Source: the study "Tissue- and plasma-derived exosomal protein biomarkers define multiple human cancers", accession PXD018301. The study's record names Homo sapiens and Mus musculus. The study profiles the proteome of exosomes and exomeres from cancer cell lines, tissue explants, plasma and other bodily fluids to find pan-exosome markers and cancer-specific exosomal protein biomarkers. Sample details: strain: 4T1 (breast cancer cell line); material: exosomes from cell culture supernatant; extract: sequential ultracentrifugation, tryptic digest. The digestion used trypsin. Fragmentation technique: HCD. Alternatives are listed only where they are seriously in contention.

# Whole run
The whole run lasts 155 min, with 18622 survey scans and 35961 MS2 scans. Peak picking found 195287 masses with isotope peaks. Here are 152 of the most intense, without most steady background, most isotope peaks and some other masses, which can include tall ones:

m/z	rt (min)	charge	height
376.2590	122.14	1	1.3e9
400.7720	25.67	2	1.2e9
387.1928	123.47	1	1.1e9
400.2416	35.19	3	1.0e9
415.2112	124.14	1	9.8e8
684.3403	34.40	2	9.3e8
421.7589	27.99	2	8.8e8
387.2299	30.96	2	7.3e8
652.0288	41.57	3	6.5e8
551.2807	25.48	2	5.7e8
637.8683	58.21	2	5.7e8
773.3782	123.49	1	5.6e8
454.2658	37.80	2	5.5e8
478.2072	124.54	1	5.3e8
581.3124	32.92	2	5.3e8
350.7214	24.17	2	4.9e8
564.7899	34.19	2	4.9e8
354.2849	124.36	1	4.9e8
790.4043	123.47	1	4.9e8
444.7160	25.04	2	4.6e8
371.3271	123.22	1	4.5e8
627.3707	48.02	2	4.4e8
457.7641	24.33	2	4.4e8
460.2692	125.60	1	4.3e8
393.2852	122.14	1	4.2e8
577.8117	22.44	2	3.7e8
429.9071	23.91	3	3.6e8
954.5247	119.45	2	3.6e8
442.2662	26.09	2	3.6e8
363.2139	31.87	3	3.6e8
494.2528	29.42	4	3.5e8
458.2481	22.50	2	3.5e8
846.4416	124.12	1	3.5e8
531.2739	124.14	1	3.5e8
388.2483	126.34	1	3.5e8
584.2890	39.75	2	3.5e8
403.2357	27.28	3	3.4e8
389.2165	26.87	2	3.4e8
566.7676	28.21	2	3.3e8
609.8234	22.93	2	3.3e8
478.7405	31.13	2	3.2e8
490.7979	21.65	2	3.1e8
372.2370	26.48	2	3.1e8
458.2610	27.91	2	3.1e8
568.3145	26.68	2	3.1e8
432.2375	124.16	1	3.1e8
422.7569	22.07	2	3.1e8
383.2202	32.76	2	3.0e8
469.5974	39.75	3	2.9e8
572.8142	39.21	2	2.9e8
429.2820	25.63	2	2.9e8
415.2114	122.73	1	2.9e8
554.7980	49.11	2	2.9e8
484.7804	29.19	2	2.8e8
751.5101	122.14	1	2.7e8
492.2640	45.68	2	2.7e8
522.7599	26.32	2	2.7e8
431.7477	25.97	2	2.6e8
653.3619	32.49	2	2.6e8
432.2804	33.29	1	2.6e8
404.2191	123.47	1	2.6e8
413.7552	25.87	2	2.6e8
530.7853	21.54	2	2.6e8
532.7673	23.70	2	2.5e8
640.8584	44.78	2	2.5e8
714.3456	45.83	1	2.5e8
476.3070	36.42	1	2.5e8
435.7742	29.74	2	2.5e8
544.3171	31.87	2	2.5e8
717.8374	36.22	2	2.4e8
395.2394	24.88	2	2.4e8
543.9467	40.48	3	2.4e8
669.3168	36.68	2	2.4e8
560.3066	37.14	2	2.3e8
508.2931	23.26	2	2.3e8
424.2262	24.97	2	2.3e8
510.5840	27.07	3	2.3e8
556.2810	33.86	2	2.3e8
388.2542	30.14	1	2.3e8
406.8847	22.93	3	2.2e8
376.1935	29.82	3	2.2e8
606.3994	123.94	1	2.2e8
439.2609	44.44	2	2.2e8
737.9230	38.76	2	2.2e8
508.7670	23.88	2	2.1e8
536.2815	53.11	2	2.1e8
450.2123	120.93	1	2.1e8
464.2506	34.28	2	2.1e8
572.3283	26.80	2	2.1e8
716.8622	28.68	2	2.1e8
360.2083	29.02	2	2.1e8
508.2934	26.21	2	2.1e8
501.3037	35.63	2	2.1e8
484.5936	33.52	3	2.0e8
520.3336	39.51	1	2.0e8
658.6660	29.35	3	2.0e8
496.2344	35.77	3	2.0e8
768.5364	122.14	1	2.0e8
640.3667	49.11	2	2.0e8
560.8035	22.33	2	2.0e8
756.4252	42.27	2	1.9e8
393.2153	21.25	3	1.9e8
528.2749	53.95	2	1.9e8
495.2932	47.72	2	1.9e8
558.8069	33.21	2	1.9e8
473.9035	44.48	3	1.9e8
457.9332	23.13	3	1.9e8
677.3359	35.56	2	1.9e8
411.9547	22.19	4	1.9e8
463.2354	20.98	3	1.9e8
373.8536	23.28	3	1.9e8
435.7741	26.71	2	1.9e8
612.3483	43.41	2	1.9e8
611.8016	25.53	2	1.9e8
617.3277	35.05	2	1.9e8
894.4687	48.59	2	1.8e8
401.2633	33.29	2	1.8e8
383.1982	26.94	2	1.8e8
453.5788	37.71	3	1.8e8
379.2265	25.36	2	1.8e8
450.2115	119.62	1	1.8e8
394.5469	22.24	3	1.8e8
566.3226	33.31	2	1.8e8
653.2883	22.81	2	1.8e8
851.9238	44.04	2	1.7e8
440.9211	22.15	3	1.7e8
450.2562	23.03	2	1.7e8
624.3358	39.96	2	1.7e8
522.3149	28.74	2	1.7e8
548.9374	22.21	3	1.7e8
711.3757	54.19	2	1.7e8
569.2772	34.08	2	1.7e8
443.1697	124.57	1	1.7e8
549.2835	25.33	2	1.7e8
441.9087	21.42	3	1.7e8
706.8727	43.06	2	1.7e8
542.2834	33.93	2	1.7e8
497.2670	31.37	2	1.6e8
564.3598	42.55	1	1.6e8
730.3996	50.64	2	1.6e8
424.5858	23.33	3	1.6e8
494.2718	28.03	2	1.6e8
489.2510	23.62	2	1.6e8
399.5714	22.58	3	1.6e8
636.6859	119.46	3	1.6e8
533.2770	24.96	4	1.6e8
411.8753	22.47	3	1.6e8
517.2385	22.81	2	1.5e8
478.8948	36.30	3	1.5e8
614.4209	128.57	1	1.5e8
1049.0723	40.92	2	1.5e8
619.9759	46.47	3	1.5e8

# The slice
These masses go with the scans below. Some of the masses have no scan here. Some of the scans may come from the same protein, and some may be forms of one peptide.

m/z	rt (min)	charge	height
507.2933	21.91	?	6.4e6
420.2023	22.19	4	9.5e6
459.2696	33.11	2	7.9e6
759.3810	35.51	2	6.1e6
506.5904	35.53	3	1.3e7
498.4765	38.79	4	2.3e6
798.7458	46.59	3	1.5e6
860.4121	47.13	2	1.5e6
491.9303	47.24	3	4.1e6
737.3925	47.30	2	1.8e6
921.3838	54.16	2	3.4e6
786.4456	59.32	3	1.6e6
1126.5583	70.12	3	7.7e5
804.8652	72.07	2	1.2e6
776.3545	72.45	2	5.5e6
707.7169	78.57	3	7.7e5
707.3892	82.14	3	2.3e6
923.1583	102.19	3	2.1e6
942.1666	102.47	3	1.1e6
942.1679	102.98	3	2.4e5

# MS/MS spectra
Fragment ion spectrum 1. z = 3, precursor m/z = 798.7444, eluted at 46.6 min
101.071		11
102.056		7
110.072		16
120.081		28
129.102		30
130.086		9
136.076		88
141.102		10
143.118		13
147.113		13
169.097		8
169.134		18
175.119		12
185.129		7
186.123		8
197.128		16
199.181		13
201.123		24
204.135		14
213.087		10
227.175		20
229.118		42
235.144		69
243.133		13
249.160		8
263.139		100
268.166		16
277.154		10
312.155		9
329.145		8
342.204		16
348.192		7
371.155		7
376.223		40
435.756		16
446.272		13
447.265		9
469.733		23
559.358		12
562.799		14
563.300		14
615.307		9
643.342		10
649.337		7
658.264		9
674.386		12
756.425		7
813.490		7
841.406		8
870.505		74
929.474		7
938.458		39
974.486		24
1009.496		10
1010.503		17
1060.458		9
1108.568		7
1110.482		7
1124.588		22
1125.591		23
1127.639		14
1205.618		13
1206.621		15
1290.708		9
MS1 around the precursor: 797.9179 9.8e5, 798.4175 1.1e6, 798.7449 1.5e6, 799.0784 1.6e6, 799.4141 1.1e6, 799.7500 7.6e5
Suggested sequence: VYLAPDGTSAEYGSIPVDINK[Carbamidomethyl]K, weak
From: Plexin-B2 (Plxnb2, B2RXS4), if the peptide is right
Identified fragments:
- 102.056: imm(E)
- 129.102: y1-18
- 130.086: y1-17
- 136.076: imm(Y)
- 141.102: internal-AP-28
- 147.113: y1
- 169.097: internal-AP
- 169.134: internal-PV-28
- 185.129: internal-LA
- 197.128: internal-PV
- 201.123: internal-SI
- 213.087: internal-PD
- 229.118: internal-DI
- 235.144: a2
- 249.160: internal-YL-28
- 263.139: b2
- 277.154: internal-YL
- 312.155: internal-PVD
- 348.192: internal-YLA
- 371.155: internal-PDGT
- 376.223: b3
- 435.756: y7(2+)
- 446.272: y3
- 447.265: b4
- 559.358: y4
- 674.386: y5
- 756.425: y6-17
- 870.505: y7
- 974.486: y18(2+)
- 1127.639: y10
- 1290.708: y11

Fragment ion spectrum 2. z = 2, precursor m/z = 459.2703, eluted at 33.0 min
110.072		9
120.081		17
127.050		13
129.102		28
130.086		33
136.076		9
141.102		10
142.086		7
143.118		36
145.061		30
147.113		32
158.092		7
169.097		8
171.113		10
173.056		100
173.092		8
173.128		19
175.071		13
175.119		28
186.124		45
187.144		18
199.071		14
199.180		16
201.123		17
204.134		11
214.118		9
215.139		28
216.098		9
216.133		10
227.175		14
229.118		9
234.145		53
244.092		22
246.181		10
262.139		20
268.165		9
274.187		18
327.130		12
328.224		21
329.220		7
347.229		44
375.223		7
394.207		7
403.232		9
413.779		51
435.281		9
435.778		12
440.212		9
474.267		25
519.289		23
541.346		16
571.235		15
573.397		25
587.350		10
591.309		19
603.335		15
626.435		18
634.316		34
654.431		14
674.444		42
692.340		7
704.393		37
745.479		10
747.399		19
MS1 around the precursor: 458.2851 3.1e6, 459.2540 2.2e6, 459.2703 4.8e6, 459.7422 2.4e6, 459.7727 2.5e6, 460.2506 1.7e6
Suggested sequence: DGATLILSK, very strong
From: Plexin-B2 (Plxnb2, B2RXS4)
Identified fragments:
- 129.102: y1-18
- 130.086: y1-17
- 145.061: a2
- 147.113: y1
- 173.056: b2
- 216.098: a3
- 216.133: y2-18
- 234.145: y2
- 244.092: b3
- 327.130: b4-18
- 328.224: internal-TLI
- 329.220: y3-18
- 347.229: y3
- 440.212: b5-18
- 573.397: y5
- 674.444: y6
- 745.479: y7

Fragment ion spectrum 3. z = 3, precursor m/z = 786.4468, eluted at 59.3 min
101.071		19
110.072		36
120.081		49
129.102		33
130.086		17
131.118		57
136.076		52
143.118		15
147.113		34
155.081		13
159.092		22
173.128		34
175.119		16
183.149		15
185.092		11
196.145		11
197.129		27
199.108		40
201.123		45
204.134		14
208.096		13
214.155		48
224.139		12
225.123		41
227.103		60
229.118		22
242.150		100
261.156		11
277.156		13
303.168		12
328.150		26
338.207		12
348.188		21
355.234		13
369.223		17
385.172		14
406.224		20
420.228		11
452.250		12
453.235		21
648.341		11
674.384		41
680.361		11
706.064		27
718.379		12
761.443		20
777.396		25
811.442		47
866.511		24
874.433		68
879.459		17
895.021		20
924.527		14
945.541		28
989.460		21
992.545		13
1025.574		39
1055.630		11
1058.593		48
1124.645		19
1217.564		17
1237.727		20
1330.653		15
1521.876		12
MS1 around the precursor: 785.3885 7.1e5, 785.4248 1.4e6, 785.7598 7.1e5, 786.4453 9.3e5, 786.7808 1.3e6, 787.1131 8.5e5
Suggested sequence: IQPETGPLGGGILVTIHGSNLGVK, very strong
From: Plexin-B2 (Plxnb2, B2RXS4)
Identified fragments:
- 101.071: imm(Q)
- 110.072: imm(H)
- 129.102: y1-18
- 130.086: y1-17
- 147.113: y1
- 214.155: a2
- 224.139: b2-18
- 225.123: b2-17
- 242.150: b2
- 328.150: internal-PET
- 385.172: internal-PETG
- 406.224: y8(2+)
- 674.384: y7
- 706.064: y22(3+)
- 761.443: y16(2+)
- 811.442: y8
- 866.511: y18(2+)
- 895.021: y19(2+)
- 924.527: y9
- 945.541: y20(2+)
- 1025.574: y10
- 1058.593: y22(2+)
- 1124.645: y11
- 1237.727: y12
- 1521.876: y16

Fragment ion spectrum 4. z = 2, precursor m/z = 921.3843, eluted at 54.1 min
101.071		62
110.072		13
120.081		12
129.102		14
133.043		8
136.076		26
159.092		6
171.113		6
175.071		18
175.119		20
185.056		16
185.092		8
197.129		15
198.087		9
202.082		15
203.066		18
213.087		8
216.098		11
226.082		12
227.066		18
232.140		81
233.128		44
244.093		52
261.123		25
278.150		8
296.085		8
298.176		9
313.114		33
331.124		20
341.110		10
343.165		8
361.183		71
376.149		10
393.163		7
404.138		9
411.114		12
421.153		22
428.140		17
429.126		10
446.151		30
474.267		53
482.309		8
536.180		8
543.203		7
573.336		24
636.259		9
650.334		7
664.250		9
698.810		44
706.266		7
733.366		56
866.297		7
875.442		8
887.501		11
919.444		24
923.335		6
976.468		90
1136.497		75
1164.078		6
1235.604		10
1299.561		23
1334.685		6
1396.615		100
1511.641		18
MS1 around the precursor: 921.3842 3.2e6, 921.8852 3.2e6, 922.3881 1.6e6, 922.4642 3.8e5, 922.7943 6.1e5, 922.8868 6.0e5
Suggested sequence: DSQDPYC[Carbamidomethyl]GWC[Carbamidomethyl]VIEGR, very strong
From: Plexin-B2 (Plxnb2, B2RXS4)
Identified fragments:
- 101.071: imm(Q)
- 133.043: imm(C(cam))
- 136.076: imm(Y)
- 159.092: imm(W)
- 175.071: a2
- 175.119: y1
- 185.056: b2-18
- 185.092: internal-DP-28
- 198.087: internal-SQ-18
- 203.066: b2
- 213.087: internal-DP
- 216.098: internal-SQ
- 232.140: y2
- 233.128: internal-PY-28
- 244.093: internal-QD
- 261.123: internal-PY
- 313.114: b3-18
- 331.124: b3
- 361.183: y3
- 376.149: internal-DPY
- 404.138: internal-C[Carbamidomethyl]GW
- 421.153: internal-PYC[Carbamidomethyl]
- 428.140: b4-18
- 429.126: b4-17
- 446.151: b4
- 474.267: y4
- 536.180: internal-DPYC[Carbamidomethyl]
- 543.203: b5
- 573.336: y5
- 664.250: internal-PYC[Carbamidomethyl]GW
- 698.810: y11(2+)
- 706.266: b6
- 733.366: y6
- 866.297: b7
- 919.444: y7
- 976.468: y8
- 1136.497: y9
- 1299.561: y10
- 1396.615: y11
- 1511.641: y12

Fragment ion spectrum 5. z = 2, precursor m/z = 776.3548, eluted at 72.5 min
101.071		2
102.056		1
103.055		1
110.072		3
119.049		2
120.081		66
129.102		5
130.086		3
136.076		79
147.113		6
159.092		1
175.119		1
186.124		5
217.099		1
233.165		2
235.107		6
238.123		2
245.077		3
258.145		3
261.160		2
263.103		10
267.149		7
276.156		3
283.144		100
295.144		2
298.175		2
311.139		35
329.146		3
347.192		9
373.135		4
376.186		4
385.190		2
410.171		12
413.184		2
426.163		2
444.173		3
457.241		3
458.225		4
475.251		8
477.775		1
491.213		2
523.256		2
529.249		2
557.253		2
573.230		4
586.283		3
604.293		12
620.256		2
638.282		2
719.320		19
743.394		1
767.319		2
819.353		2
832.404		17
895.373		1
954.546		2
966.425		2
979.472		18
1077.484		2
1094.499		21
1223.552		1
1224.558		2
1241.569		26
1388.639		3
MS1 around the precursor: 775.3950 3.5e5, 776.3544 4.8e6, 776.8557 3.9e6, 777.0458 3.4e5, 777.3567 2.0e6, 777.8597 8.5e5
Suggested sequence: YFFDFLDEQAEK, very strong
From: Plexin-B2 (Plxnb2, B2RXS4)
Identified fragments:
- 101.071: imm(Q)
- 102.056: imm(E)
- 120.081: imm(F)
- 129.102: y1-18
- 130.086: y1-17
- 136.076: imm(Y)
- 147.113: y1
- 233.165: internal-FL-28
- 235.107: internal-FD-28
- 245.077: internal-DE
- 258.145: y2-18
- 261.160: internal-FL
- 263.103: internal-FD
- 267.149: internal-FF-28
- 276.156: y2
- 283.144: a2
- 295.144: internal-FF
- 311.139: b2
- 329.146: internal-EQA
- 347.192: y3
- 373.135: internal-DEQ
- 376.186: internal-DFL
- 410.171: internal-FFD
- 444.173: internal-DEQA
- 457.241: y4-18
- 458.225: y4-17
- 475.251: y4
- 491.213: internal-DFLD
- 523.256: internal-FDFL
- 573.230: b4
- 586.283: y5-18
- 604.293: y5
- 719.320: y6
- 832.404: y7
- 979.472: y8
- 1094.499: y9
- 1223.552: y10-18
- 1241.569: y10
- 1388.639: y11

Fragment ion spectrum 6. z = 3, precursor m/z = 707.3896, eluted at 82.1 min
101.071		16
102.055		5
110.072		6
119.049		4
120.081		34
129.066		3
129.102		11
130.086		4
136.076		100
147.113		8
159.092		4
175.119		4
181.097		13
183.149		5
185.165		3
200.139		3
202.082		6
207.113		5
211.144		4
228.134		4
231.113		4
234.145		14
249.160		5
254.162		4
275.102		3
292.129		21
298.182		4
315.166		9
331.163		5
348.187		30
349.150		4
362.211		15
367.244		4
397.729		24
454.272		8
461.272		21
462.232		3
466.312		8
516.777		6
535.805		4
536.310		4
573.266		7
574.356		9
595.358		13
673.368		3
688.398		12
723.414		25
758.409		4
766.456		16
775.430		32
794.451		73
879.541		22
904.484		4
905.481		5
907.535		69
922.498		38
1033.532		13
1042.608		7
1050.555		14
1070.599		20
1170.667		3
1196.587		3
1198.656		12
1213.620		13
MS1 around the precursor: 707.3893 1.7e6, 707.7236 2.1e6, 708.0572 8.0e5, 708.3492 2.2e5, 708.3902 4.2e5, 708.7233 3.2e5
Suggested sequence: RPIVEQALYQFSNLLNSK, very strong
From: Plexin-B2 (Plxnb2, B2RXS4)
Identified fragments:
- 101.071: imm(Q)
- 102.055: imm(E)
- 120.081: imm(F)
- 129.102: y1-18
- 130.086: y1-17
- 136.076: imm(Y)
- 147.113: y1
- 175.119: b3-18(2+)
- 183.149: internal-PI-28
- 200.139: internal-NL-28
- 202.082: internal-SN
- 211.144: internal-PI
- 228.134: internal-NL
- 234.145: y2
- 254.162: b2
- 292.129: internal-YQ
- 298.182: b5(2+)
- 315.166: internal-SNL
- 331.163: y3-17
- 348.187: y3
- 349.150: internal-FSN
- 362.211: b6(2+)
- 367.244: b3
- 397.729: b7(2+)
- 454.272: b8(2+)
- 461.272: y4
- 462.232: internal-FSNL
- 466.312: b4
- 516.777: y9-18(2+)
- 535.805: b9(2+)
- 536.310: b9(2+) isotope
- 574.356: y5
- 595.358: b5
- 673.368: b11(2+)
- 688.398: y6
- 723.414: b6
- 758.409: y7-17
- 766.456: a7
- 775.430: y7
- 794.451: b7
- 879.541: a8
- 904.484: y8-18
- 905.481: y8-17
- 907.535: b8
- 922.498: y8
- 1033.532: y9-17
- 1042.608: a9
- 1050.555: y9
- 1070.599: b9
- 1170.667: a10
- 1196.587: y10-17
- 1198.656: b10
- 1213.620: y10

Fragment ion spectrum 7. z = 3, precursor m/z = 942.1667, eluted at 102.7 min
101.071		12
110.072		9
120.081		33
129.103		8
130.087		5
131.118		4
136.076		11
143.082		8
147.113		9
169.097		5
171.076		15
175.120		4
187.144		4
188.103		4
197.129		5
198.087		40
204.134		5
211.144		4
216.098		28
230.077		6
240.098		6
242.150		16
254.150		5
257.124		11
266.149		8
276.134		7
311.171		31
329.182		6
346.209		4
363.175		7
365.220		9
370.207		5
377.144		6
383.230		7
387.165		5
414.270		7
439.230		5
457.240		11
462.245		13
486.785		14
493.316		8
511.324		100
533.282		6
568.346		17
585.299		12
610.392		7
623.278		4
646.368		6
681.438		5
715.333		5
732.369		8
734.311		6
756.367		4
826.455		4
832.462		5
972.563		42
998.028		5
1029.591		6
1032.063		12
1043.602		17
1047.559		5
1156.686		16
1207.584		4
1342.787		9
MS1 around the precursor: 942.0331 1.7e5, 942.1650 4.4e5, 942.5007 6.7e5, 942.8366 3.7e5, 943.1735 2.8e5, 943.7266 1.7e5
Suggested sequence: [Carbamidomethyl]-GTLQQFVDNFFQSVLAPGHAVPPAVK, moderate
From: Plexin-B2 (Plxnb2, B2RXS4), if the peptide is right
Identified fragments:
- 101.071: imm(Q)
- 110.072: imm(H)
- 120.081: imm(F)
- 129.103: y1-18
- 130.087: y1-17
- 147.113: y1
- 169.097: internal-AP
- 188.103: a2
- 197.129: internal-VP
- 198.087: b2-18
- 216.098: b2
- 230.077: internal-DN
- 242.150: internal-LQ
- 257.124: internal-QQ
- 266.149: internal-PPA
- 276.134: internal-QF
- 311.171: b3-18
- 329.182: b3
- 363.175: internal-APGH
- 365.220: internal-AVPP
- 370.207: internal-LQQ
- 377.144: internal-DNF
- 414.270: y4
- 439.230: b4-18
- 457.240: b4
- 462.245: internal-PGHAV
- 486.785: y10(2+)
- 511.324: y5
- 585.299: b5
- 610.392: y6
- 732.369: b6
- 972.563: y10
- 1043.602: y11
- 1156.686: y12
- 1207.584: b10
- 1342.787: y14

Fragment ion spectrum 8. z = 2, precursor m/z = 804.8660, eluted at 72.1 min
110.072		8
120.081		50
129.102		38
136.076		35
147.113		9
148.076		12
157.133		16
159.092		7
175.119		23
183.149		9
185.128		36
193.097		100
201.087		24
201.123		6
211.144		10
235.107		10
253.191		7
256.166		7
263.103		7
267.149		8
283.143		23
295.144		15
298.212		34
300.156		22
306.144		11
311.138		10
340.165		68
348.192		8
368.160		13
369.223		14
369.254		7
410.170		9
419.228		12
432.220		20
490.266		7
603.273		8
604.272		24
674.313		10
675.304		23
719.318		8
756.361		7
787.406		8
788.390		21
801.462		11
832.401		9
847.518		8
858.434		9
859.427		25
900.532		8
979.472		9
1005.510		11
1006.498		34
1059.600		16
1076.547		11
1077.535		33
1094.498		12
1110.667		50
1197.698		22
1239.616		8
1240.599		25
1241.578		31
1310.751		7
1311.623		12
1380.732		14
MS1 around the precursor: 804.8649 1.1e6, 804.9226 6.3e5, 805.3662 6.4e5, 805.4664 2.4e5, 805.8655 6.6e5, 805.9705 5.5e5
Suggested sequence: unknown

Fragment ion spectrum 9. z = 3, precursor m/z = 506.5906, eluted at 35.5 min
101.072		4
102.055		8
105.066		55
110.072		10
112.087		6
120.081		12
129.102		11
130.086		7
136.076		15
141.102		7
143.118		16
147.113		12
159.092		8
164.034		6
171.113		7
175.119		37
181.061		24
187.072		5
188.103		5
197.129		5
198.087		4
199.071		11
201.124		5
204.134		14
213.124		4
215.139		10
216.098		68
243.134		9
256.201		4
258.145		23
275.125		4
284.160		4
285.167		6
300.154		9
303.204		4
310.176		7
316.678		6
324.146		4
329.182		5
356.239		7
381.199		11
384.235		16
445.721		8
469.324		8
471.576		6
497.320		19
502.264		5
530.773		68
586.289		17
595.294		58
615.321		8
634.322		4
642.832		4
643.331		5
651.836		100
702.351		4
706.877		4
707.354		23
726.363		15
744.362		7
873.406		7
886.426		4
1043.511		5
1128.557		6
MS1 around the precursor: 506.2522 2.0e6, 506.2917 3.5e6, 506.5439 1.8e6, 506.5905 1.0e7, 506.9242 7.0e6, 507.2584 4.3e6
Suggested sequence: SQLEGLEESVRDR, very strong
From: Plexin-B2 (Plxnb2, B2RXS4)
Identified fragments:
- 101.072: imm(Q)
- 102.055: imm(E)
- 112.087: imm(R-17)
- 143.118: internal-GL-28
- 171.113: internal-GL
- 175.119: y1
- 187.072: internal-EG
- 188.103: a2
- 198.087: b2-18
- 199.071: b2-17
- 215.139: internal-LE-28
- 216.098: b2
- 243.134: internal-LE
- 300.154: internal-LEG
- 316.678: y5(2+)
- 329.182: b3
- 381.199: y6(2+)
- 445.721: y7(2+)
- 502.264: y8(2+)
- 530.773: y9(2+)
- 586.289: y10-18(2+)
- 595.294: y10(2+)
- 615.321: y5-17
- 642.832: y11-18(2+)
- 643.331: y11-18(2+) isotope
- 651.836: y11(2+)
- 707.354: y12-17(2+)
- 744.362: y6-17
- 873.406: y7-17
- 1043.511: y9-17

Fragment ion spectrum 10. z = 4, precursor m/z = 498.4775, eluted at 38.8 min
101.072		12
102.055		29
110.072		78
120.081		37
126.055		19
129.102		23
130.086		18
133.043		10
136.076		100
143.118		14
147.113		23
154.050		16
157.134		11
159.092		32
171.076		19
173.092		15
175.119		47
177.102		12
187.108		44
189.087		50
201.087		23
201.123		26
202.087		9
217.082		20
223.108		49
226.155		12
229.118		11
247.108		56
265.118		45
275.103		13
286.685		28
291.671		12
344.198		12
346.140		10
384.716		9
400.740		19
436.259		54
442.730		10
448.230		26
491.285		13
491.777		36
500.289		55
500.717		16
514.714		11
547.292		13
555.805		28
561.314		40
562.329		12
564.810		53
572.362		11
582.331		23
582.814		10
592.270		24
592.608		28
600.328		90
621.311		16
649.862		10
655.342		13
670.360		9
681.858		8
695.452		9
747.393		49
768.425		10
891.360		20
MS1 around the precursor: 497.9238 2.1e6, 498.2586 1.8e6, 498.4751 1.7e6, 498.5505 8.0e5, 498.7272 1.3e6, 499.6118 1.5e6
Suggested sequence: SEC[Carbamidomethyl]SRAEETGHWLWSR, strong
From: Plexin-B2 (Plxnb2, B2RXS4)
Identified fragments:
- 102.055: imm(E)
- 110.072: imm(H)
- 133.043: imm(C(cam))
- 159.092: imm(W)
- 175.119: y1
- 189.087: a2
- 217.082: b2
- 442.730: y6(2+)
- 448.230: y3
- 561.314: y4
- 592.270: y14(3+)
- 592.608: y14(3+) isotope
- 747.393: y5

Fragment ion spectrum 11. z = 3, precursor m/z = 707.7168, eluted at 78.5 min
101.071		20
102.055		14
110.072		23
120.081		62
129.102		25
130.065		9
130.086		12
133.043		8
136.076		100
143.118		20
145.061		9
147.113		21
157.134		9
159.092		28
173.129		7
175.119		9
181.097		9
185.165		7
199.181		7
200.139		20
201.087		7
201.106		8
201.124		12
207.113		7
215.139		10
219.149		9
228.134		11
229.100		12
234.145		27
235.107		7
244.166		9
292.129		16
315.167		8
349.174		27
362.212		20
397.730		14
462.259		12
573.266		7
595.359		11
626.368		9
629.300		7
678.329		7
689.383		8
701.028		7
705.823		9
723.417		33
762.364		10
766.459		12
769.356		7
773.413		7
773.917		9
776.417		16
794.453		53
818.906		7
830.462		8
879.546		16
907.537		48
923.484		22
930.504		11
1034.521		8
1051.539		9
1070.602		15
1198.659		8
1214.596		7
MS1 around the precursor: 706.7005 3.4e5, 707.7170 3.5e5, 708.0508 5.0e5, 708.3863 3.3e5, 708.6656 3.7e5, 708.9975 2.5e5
Against scan 6, the neutral mass is about 0.98 Da heavier. Shared peaks include scan 6's b6(2+), b7, b7(2+), b8, b9, b10, y1 and y2. Moved by the same mass: that scan's y3 to 349.174, y4 to 462.259, y6 to 689.383, y7 to 776.417, y8 to 923.484.
Suggested sequence: RPIVEQALYQFSNLLN[Deamidated]SK, very strong
From: Plexin-B2 (Plxnb2, B2RXS4)
Identified fragments:
- 101.071: imm(Q)
- 102.055: imm(E)
- 120.081: imm(F)
- 129.102: y1-18
- 130.086: y1-17
- 136.076: imm(Y)
- 147.113: y1
- 175.119: b3-18(2+)
- 200.139: internal-NL-28
- 207.113: internal-FS-28
- 228.134: internal-NL
- 234.145: y2
- 235.107: internal-FS
- 292.129: internal-YQ
- 315.167: internal-SNL
- 349.174: y3
- 362.212: b6(2+)
- 397.730: b7(2+)
- 462.259: y4
- 595.359: b5
- 689.383: y6
- 723.417: b6
- 766.459: a7
- 776.417: y7
- 794.453: b7
- 879.546: a8
- 907.537: b8
- 923.484: y8
- 1034.521: y9-17
- 1051.539: y9
- 1070.602: b9
- 1198.659: b10

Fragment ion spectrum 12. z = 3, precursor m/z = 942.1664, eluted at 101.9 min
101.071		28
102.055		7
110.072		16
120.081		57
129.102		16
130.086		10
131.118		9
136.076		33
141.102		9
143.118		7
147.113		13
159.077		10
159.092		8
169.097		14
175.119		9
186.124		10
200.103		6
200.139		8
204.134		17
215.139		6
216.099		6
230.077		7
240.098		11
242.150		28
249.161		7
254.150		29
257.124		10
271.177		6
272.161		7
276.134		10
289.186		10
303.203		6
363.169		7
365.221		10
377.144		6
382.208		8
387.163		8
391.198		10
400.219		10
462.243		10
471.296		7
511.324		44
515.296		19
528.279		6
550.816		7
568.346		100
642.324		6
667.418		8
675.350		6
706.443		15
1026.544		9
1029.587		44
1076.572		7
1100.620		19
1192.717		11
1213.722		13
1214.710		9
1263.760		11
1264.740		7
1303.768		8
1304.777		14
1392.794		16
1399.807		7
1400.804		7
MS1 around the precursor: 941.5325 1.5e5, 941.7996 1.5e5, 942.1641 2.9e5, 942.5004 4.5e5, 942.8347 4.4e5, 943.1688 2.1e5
Suggested sequence: none found

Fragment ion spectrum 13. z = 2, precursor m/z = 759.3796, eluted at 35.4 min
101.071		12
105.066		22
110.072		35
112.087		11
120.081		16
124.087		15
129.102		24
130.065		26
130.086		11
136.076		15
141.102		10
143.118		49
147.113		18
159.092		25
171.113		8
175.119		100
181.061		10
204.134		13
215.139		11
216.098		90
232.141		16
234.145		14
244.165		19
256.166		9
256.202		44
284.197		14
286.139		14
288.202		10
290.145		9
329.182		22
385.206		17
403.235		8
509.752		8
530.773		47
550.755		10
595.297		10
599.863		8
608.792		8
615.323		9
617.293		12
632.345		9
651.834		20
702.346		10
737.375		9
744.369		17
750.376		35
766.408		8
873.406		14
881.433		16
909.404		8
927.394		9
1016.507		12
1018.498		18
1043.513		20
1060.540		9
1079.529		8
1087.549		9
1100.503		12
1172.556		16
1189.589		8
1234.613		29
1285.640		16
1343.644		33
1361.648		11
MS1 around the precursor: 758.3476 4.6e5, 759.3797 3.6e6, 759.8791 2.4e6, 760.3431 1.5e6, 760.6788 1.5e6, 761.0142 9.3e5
The same neutral mass as scan 9, at another charge and at about the same time. Recurring here: scan 9's b2, b3, y1, y9(2+), y10(2+) and y11(2+).
Suggested sequence: SQLEGLEESVRDR, very strong
From: Plexin-B2 (Plxnb2, B2RXS4)
Identified fragments:
- 101.071: imm(Q)
- 112.087: imm(R-17)
- 175.119: y1
- 216.098: b2
- 290.145: y2
- 329.182: b3
- 530.773: y9(2+)
- 595.297: y10(2+)
- 615.323: y5-17
- 632.345: y5
- 651.834: y11(2+)
- 744.369: y6-17
- 750.376: parent-18(2+)
- 873.406: y7-17
- 1043.513: y9-17
- 1060.540: y9
- 1172.556: y10-17
- 1189.589: y10
- 1285.640: y11-17
- 1343.644: b12
Likely interfering peptide: IGITNHDEYSLVR, charge 2, m/z 758.89; its peaks: b2 171.113, b3 284.197, y6 766.408, y7 881.433, y8 1018.498

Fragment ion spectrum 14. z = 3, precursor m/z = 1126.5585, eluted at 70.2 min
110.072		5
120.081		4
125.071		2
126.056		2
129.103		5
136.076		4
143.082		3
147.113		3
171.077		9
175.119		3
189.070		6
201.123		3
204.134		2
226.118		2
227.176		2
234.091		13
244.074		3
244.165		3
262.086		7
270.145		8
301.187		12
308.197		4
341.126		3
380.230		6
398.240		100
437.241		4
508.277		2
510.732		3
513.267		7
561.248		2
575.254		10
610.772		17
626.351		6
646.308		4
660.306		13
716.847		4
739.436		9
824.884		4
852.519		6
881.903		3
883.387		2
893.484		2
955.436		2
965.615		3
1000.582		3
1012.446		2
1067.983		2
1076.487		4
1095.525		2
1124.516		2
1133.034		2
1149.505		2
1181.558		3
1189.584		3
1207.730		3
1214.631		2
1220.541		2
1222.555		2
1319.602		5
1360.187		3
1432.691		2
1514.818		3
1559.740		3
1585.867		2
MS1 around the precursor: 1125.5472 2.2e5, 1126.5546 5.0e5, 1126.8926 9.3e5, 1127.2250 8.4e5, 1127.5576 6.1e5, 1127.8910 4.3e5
Suggested sequence: C[Carbamidomethyl]TPPIEASQC[Carbamidomethyl]HEAVLTDNFNQLLLLDPPGK, strong
From: Plexin-B2 (Plxnb2, B2RXS4)
Identified fragments:
- 110.072: imm(H)
- 120.081: imm(F)
- 129.103: y1-18
- 147.113: y1
- 204.134: y2
- 227.176: internal-LL
- 234.091: a2
- 244.074: b2-18
- 262.086: b2
- 301.187: y3
- 308.197: internal-PPI
- 341.126: b3-18
- 380.230: y4-18
- 398.240: y4
- 437.241: internal-PPIE
- 508.277: internal-PPIEA
- 513.267: y5
- 626.351: y6
- 739.436: y7
- 852.519: y8
- 1012.446: b18(2+)

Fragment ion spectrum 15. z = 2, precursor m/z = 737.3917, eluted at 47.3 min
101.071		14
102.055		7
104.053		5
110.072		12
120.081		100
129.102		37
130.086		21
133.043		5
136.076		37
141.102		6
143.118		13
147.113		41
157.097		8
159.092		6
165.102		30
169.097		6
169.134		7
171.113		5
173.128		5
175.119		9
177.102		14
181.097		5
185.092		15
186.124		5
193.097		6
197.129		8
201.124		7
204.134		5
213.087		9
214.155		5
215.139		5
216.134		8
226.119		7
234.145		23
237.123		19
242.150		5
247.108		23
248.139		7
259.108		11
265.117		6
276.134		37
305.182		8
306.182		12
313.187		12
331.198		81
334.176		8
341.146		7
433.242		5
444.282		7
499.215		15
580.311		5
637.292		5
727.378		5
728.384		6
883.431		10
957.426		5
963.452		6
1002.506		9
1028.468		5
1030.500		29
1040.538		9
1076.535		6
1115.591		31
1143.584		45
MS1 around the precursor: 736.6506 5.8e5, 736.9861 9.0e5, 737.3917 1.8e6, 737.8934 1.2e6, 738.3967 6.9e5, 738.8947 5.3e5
Suggested sequence: TYTDRVFFLPSK, very strong
From: Plexin-B2 (Plxnb2, B2RXS4)
Identified fragments:
- 120.081: imm(F)
- 129.102: y1-18
- 130.086: y1-17
- 136.076: imm(Y)
- 147.113: y1
- 157.097: internal-PS-28
- 185.092: internal-PS
- 216.134: y2-18
- 234.145: y2
- 237.123: a2
- 247.108: b2-18
- 265.117: b2
- 313.187: y3-18
- 331.198: y3
- 444.282: y4
- 637.292: b5
- 728.384: parent-18(2+)
- 883.431: b7
- 1002.506: a8
- 1030.500: b8
- 1115.591: a9
- 1143.584: b9

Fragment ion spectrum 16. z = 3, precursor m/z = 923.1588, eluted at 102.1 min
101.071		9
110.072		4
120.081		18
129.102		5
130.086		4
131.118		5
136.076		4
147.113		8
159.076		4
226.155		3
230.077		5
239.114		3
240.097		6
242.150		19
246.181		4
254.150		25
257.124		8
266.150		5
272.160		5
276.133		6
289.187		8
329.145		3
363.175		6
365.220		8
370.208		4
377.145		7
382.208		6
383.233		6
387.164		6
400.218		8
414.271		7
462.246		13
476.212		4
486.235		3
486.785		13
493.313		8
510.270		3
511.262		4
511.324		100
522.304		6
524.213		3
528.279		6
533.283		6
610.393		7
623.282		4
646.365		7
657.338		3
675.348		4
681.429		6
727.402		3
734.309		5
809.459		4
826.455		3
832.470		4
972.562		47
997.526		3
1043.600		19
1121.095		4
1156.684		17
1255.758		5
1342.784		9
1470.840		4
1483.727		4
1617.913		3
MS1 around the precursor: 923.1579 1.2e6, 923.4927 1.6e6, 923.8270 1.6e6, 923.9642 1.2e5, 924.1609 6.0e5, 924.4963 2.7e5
Suggested sequence: GTLQQFVDNFFQSVLAPGHAVPPAVK, very strong
From: Plexin-B2 (Plxnb2, B2RXS4)
Identified fragments:
- 101.071: imm(Q)
- 110.072: imm(H)
- 120.081: imm(F)
- 129.102: y1-18
- 130.086: y1-17
- 147.113: y1
- 159.076: b2
- 230.077: internal-DN
- 242.150: internal-LQ
- 246.181: y2
- 254.150: b3-18
- 257.124: internal-QQ
- 266.150: internal-PPA
- 272.160: b3
- 276.133: internal-QF
- 329.145: internal-VDN
- 363.175: internal-APGH
- 365.220: internal-AVPP
- 370.208: internal-LQQ
- 377.145: internal-DNF
- 382.208: b4-18
- 400.218: b4
- 414.271: y4
- 462.246: internal-PGHAV
- 476.212: internal-FVDN
- 486.785: y10(2+)
- 510.270: b5-18
- 511.324: y5
- 522.304: y11(2+)
- 524.213: internal-DNFF
- 528.279: b5
- 610.393: y6
- 657.338: b6-18
- 675.348: b6
- 681.429: y7
- 809.459: y16(2+)
- 972.562: y10
- 997.526: y19(2+)
- 1043.600: y11
- 1156.684: y12
- 1255.758: y13
- 1342.784: y14
- 1470.840: y15
- 1617.913: y16

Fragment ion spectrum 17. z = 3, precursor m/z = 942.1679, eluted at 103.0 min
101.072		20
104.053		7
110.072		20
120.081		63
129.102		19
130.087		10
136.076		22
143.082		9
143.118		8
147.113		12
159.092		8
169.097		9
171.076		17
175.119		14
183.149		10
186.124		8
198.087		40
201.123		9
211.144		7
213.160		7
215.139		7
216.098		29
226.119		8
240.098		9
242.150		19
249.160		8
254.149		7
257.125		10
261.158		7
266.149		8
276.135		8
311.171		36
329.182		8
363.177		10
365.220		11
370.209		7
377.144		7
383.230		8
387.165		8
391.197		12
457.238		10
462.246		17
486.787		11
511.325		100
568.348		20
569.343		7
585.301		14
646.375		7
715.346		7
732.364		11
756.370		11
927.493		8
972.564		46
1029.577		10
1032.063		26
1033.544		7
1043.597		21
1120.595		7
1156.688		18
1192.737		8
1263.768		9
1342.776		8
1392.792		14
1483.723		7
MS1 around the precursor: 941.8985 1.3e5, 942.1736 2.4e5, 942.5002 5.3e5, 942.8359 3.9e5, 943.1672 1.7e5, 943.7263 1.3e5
Suggested sequence: [Carbamidomethyl]-GTLQQFVDNFFQSVLAPGHAVPPAVK, weak
From: Plexin-B2 (Plxnb2, B2RXS4), if the peptide is right
Identified fragments:
- 101.072: imm(Q)
- 110.072: imm(H)
- 120.081: imm(F)
- 129.102: y1-18
- 130.087: y1-17
- 147.113: y1
- 169.097: internal-AP
- 198.087: b2-18
- 213.160: internal-VL
- 215.139: internal-TL
- 216.098: b2
- 226.119: internal-APG
- 242.150: internal-LQ
- 257.125: internal-QQ
- 266.149: internal-PPA
- 276.135: internal-QF
- 311.171: b3-18
- 329.182: b3
- 363.177: internal-APGH
- 365.220: internal-AVPP
- 370.209: internal-LQQ
- 377.144: internal-DNF
- 457.238: b4
- 462.246: internal-PGHAV
- 486.787: y10(2+)
- 511.325: y5
- 585.301: b5
- 715.346: b6-17
- 732.364: b6
- 972.564: y10
- 1043.597: y11
- 1120.595: y21(2+)
- 1156.688: y12
- 1342.776: y14

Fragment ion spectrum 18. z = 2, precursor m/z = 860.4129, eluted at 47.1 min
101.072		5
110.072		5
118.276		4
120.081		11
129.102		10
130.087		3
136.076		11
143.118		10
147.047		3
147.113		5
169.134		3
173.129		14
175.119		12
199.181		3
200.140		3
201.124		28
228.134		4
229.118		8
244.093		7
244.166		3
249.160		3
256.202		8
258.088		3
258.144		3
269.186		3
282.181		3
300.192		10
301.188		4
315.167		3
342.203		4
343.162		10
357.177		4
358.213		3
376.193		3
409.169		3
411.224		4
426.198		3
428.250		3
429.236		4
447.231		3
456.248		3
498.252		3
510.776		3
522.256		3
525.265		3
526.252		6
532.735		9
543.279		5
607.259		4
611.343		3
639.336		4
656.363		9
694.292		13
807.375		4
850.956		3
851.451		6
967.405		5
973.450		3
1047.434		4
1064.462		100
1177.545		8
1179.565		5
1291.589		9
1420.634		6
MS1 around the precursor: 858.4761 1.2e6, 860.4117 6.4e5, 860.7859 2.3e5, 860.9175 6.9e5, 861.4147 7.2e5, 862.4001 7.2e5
Suggested sequence: SLVENLPC[Carbamidomethyl]ISC[Carbamidomethyl]ASNR, very strong
From: Plexin-B2 (Plxnb2, B2RXS4)
Identified fragments:
- 173.129: a2
- 175.119: y1
- 200.140: internal-NL-28
- 201.124: b2
- 228.134: internal-NL
- 229.118: internal-VE
- 244.093: internal-EN
- 282.181: b3-18
- 300.192: b3
- 342.203: internal-LVE
- 343.162: internal-VEN
- 357.177: internal-ENL
- 376.193: y3
- 411.224: b4-18
- 429.236: b4
- 447.231: y4
- 456.248: internal-LVEN
- 525.265: b5-18
- 526.252: b5-17
- 532.735: y9(2+)
- 543.279: b5
- 607.259: y5
- 639.336: b6-17
- 656.363: b6
- 694.292: y6
- 807.375: y7
- 967.405: y8
- 1047.434: y9-17
- 1064.462: y9
- 1177.545: y10
- 1291.589: y11
- 1420.634: y12

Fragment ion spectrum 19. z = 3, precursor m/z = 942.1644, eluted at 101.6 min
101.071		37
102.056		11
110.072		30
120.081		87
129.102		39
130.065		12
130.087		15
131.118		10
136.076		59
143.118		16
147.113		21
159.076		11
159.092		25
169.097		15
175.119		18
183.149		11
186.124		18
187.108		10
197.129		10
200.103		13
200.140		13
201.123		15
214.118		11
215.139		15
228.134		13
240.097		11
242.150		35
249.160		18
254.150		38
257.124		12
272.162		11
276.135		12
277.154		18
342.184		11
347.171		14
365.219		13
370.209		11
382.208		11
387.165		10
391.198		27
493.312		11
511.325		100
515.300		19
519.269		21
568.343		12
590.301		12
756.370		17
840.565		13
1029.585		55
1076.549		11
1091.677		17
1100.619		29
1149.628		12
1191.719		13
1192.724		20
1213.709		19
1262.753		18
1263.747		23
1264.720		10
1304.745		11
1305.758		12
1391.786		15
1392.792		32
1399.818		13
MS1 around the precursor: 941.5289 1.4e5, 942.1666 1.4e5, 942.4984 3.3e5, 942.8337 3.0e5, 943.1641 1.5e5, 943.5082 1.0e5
Suggested sequence: GTLQQFVDNFFQSVLAPGH[Carbamidomethyl]AVPPAVK, very weak
From: Plexin-B2 (Plxnb2, B2RXS4), if the peptide is right
Identified fragments:
- 101.071: imm(Q)
- 110.072: imm(H)
- 120.081: imm(F)
- 129.102: y1-18
- 130.087: y1-17
- 147.113: y1
- 159.076: b2
- 254.150: b3-18
- 272.162: b3
- 365.219: internal-AVPP
- 370.209: internal-LQQ
- 382.208: b4-18
- 511.325: y5
- 515.300: y10(2+)
- 519.269: internal-PGH[Carbamidomethyl]AV
- 1029.585: y10
- 1100.619: y11
- 1213.709: y12
- 1399.818: y14

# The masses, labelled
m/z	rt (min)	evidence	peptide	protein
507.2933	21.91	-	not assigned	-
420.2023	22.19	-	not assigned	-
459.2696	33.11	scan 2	DGATLILSK	Plxnb2
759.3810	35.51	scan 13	SQLEGLEESVRDR	Plxnb2
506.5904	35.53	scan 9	SQLEGLEESVRDR	Plxnb2
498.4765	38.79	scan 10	SEC[Carbamidomethyl]SRAEETGHWLWSR	Plxnb2
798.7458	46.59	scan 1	VYLAPDGTSAEYGSIPVDINK[Carbamidomethyl]K (only a guess)	Plxnb2, if the peptide is right
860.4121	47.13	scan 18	SLVENLPC[Carbamidomethyl]ISC[Carbamidomethyl]ASNR	Plxnb2
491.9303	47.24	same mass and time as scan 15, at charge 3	TYTDRVFFLPSK	Plxnb2
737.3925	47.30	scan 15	TYTDRVFFLPSK	Plxnb2
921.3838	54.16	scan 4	DSQDPYC[Carbamidomethyl]GWC[Carbamidomethyl]VIEGR	Plxnb2
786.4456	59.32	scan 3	IQPETGPLGGGILVTIHGSNLGVK	Plxnb2
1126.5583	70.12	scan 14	C[Carbamidomethyl]TPPIEASQC[Carbamidomethyl]HEAVLTDNFNQLLLLDPPGK	Plxnb2
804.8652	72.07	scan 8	not assigned	-
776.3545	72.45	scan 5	YFFDFLDEQAEK	Plxnb2
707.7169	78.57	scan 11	RPIVEQALYQFSNLLN[Deamidated]SK	Plxnb2
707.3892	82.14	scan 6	RPIVEQALYQFSNLLNSK	Plxnb2
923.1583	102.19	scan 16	GTLQQFVDNFFQSVLAPGHAVPPAVK	Plxnb2
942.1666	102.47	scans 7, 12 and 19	[Carbamidomethyl]-GTLQQFVDNFFQSVLAPGHAVPPAVK (uncertain)	Plxnb2, if the peptide is right
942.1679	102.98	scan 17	[Carbamidomethyl]-GTLQQFVDNFFQSVLAPGHAVPPAVK (only a guess)	Plxnb2, if the peptide is right

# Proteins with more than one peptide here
- Scans 2, 3, 4, 5, 6, 9, 10, 11, 13, 14, 15, 16 and 18: 11 peptides of Plexin-B2 (Plxnb2, B2RXS4). These scans cover residues 78-107, 482-496, 501-516, 622-636, 811-834, 1240-1252, 1283-1294, 1313-1330, 1556-1564 and 1634-1671 of its 1842 residues. Scans 1, 7, 17 and 19 may belong here too.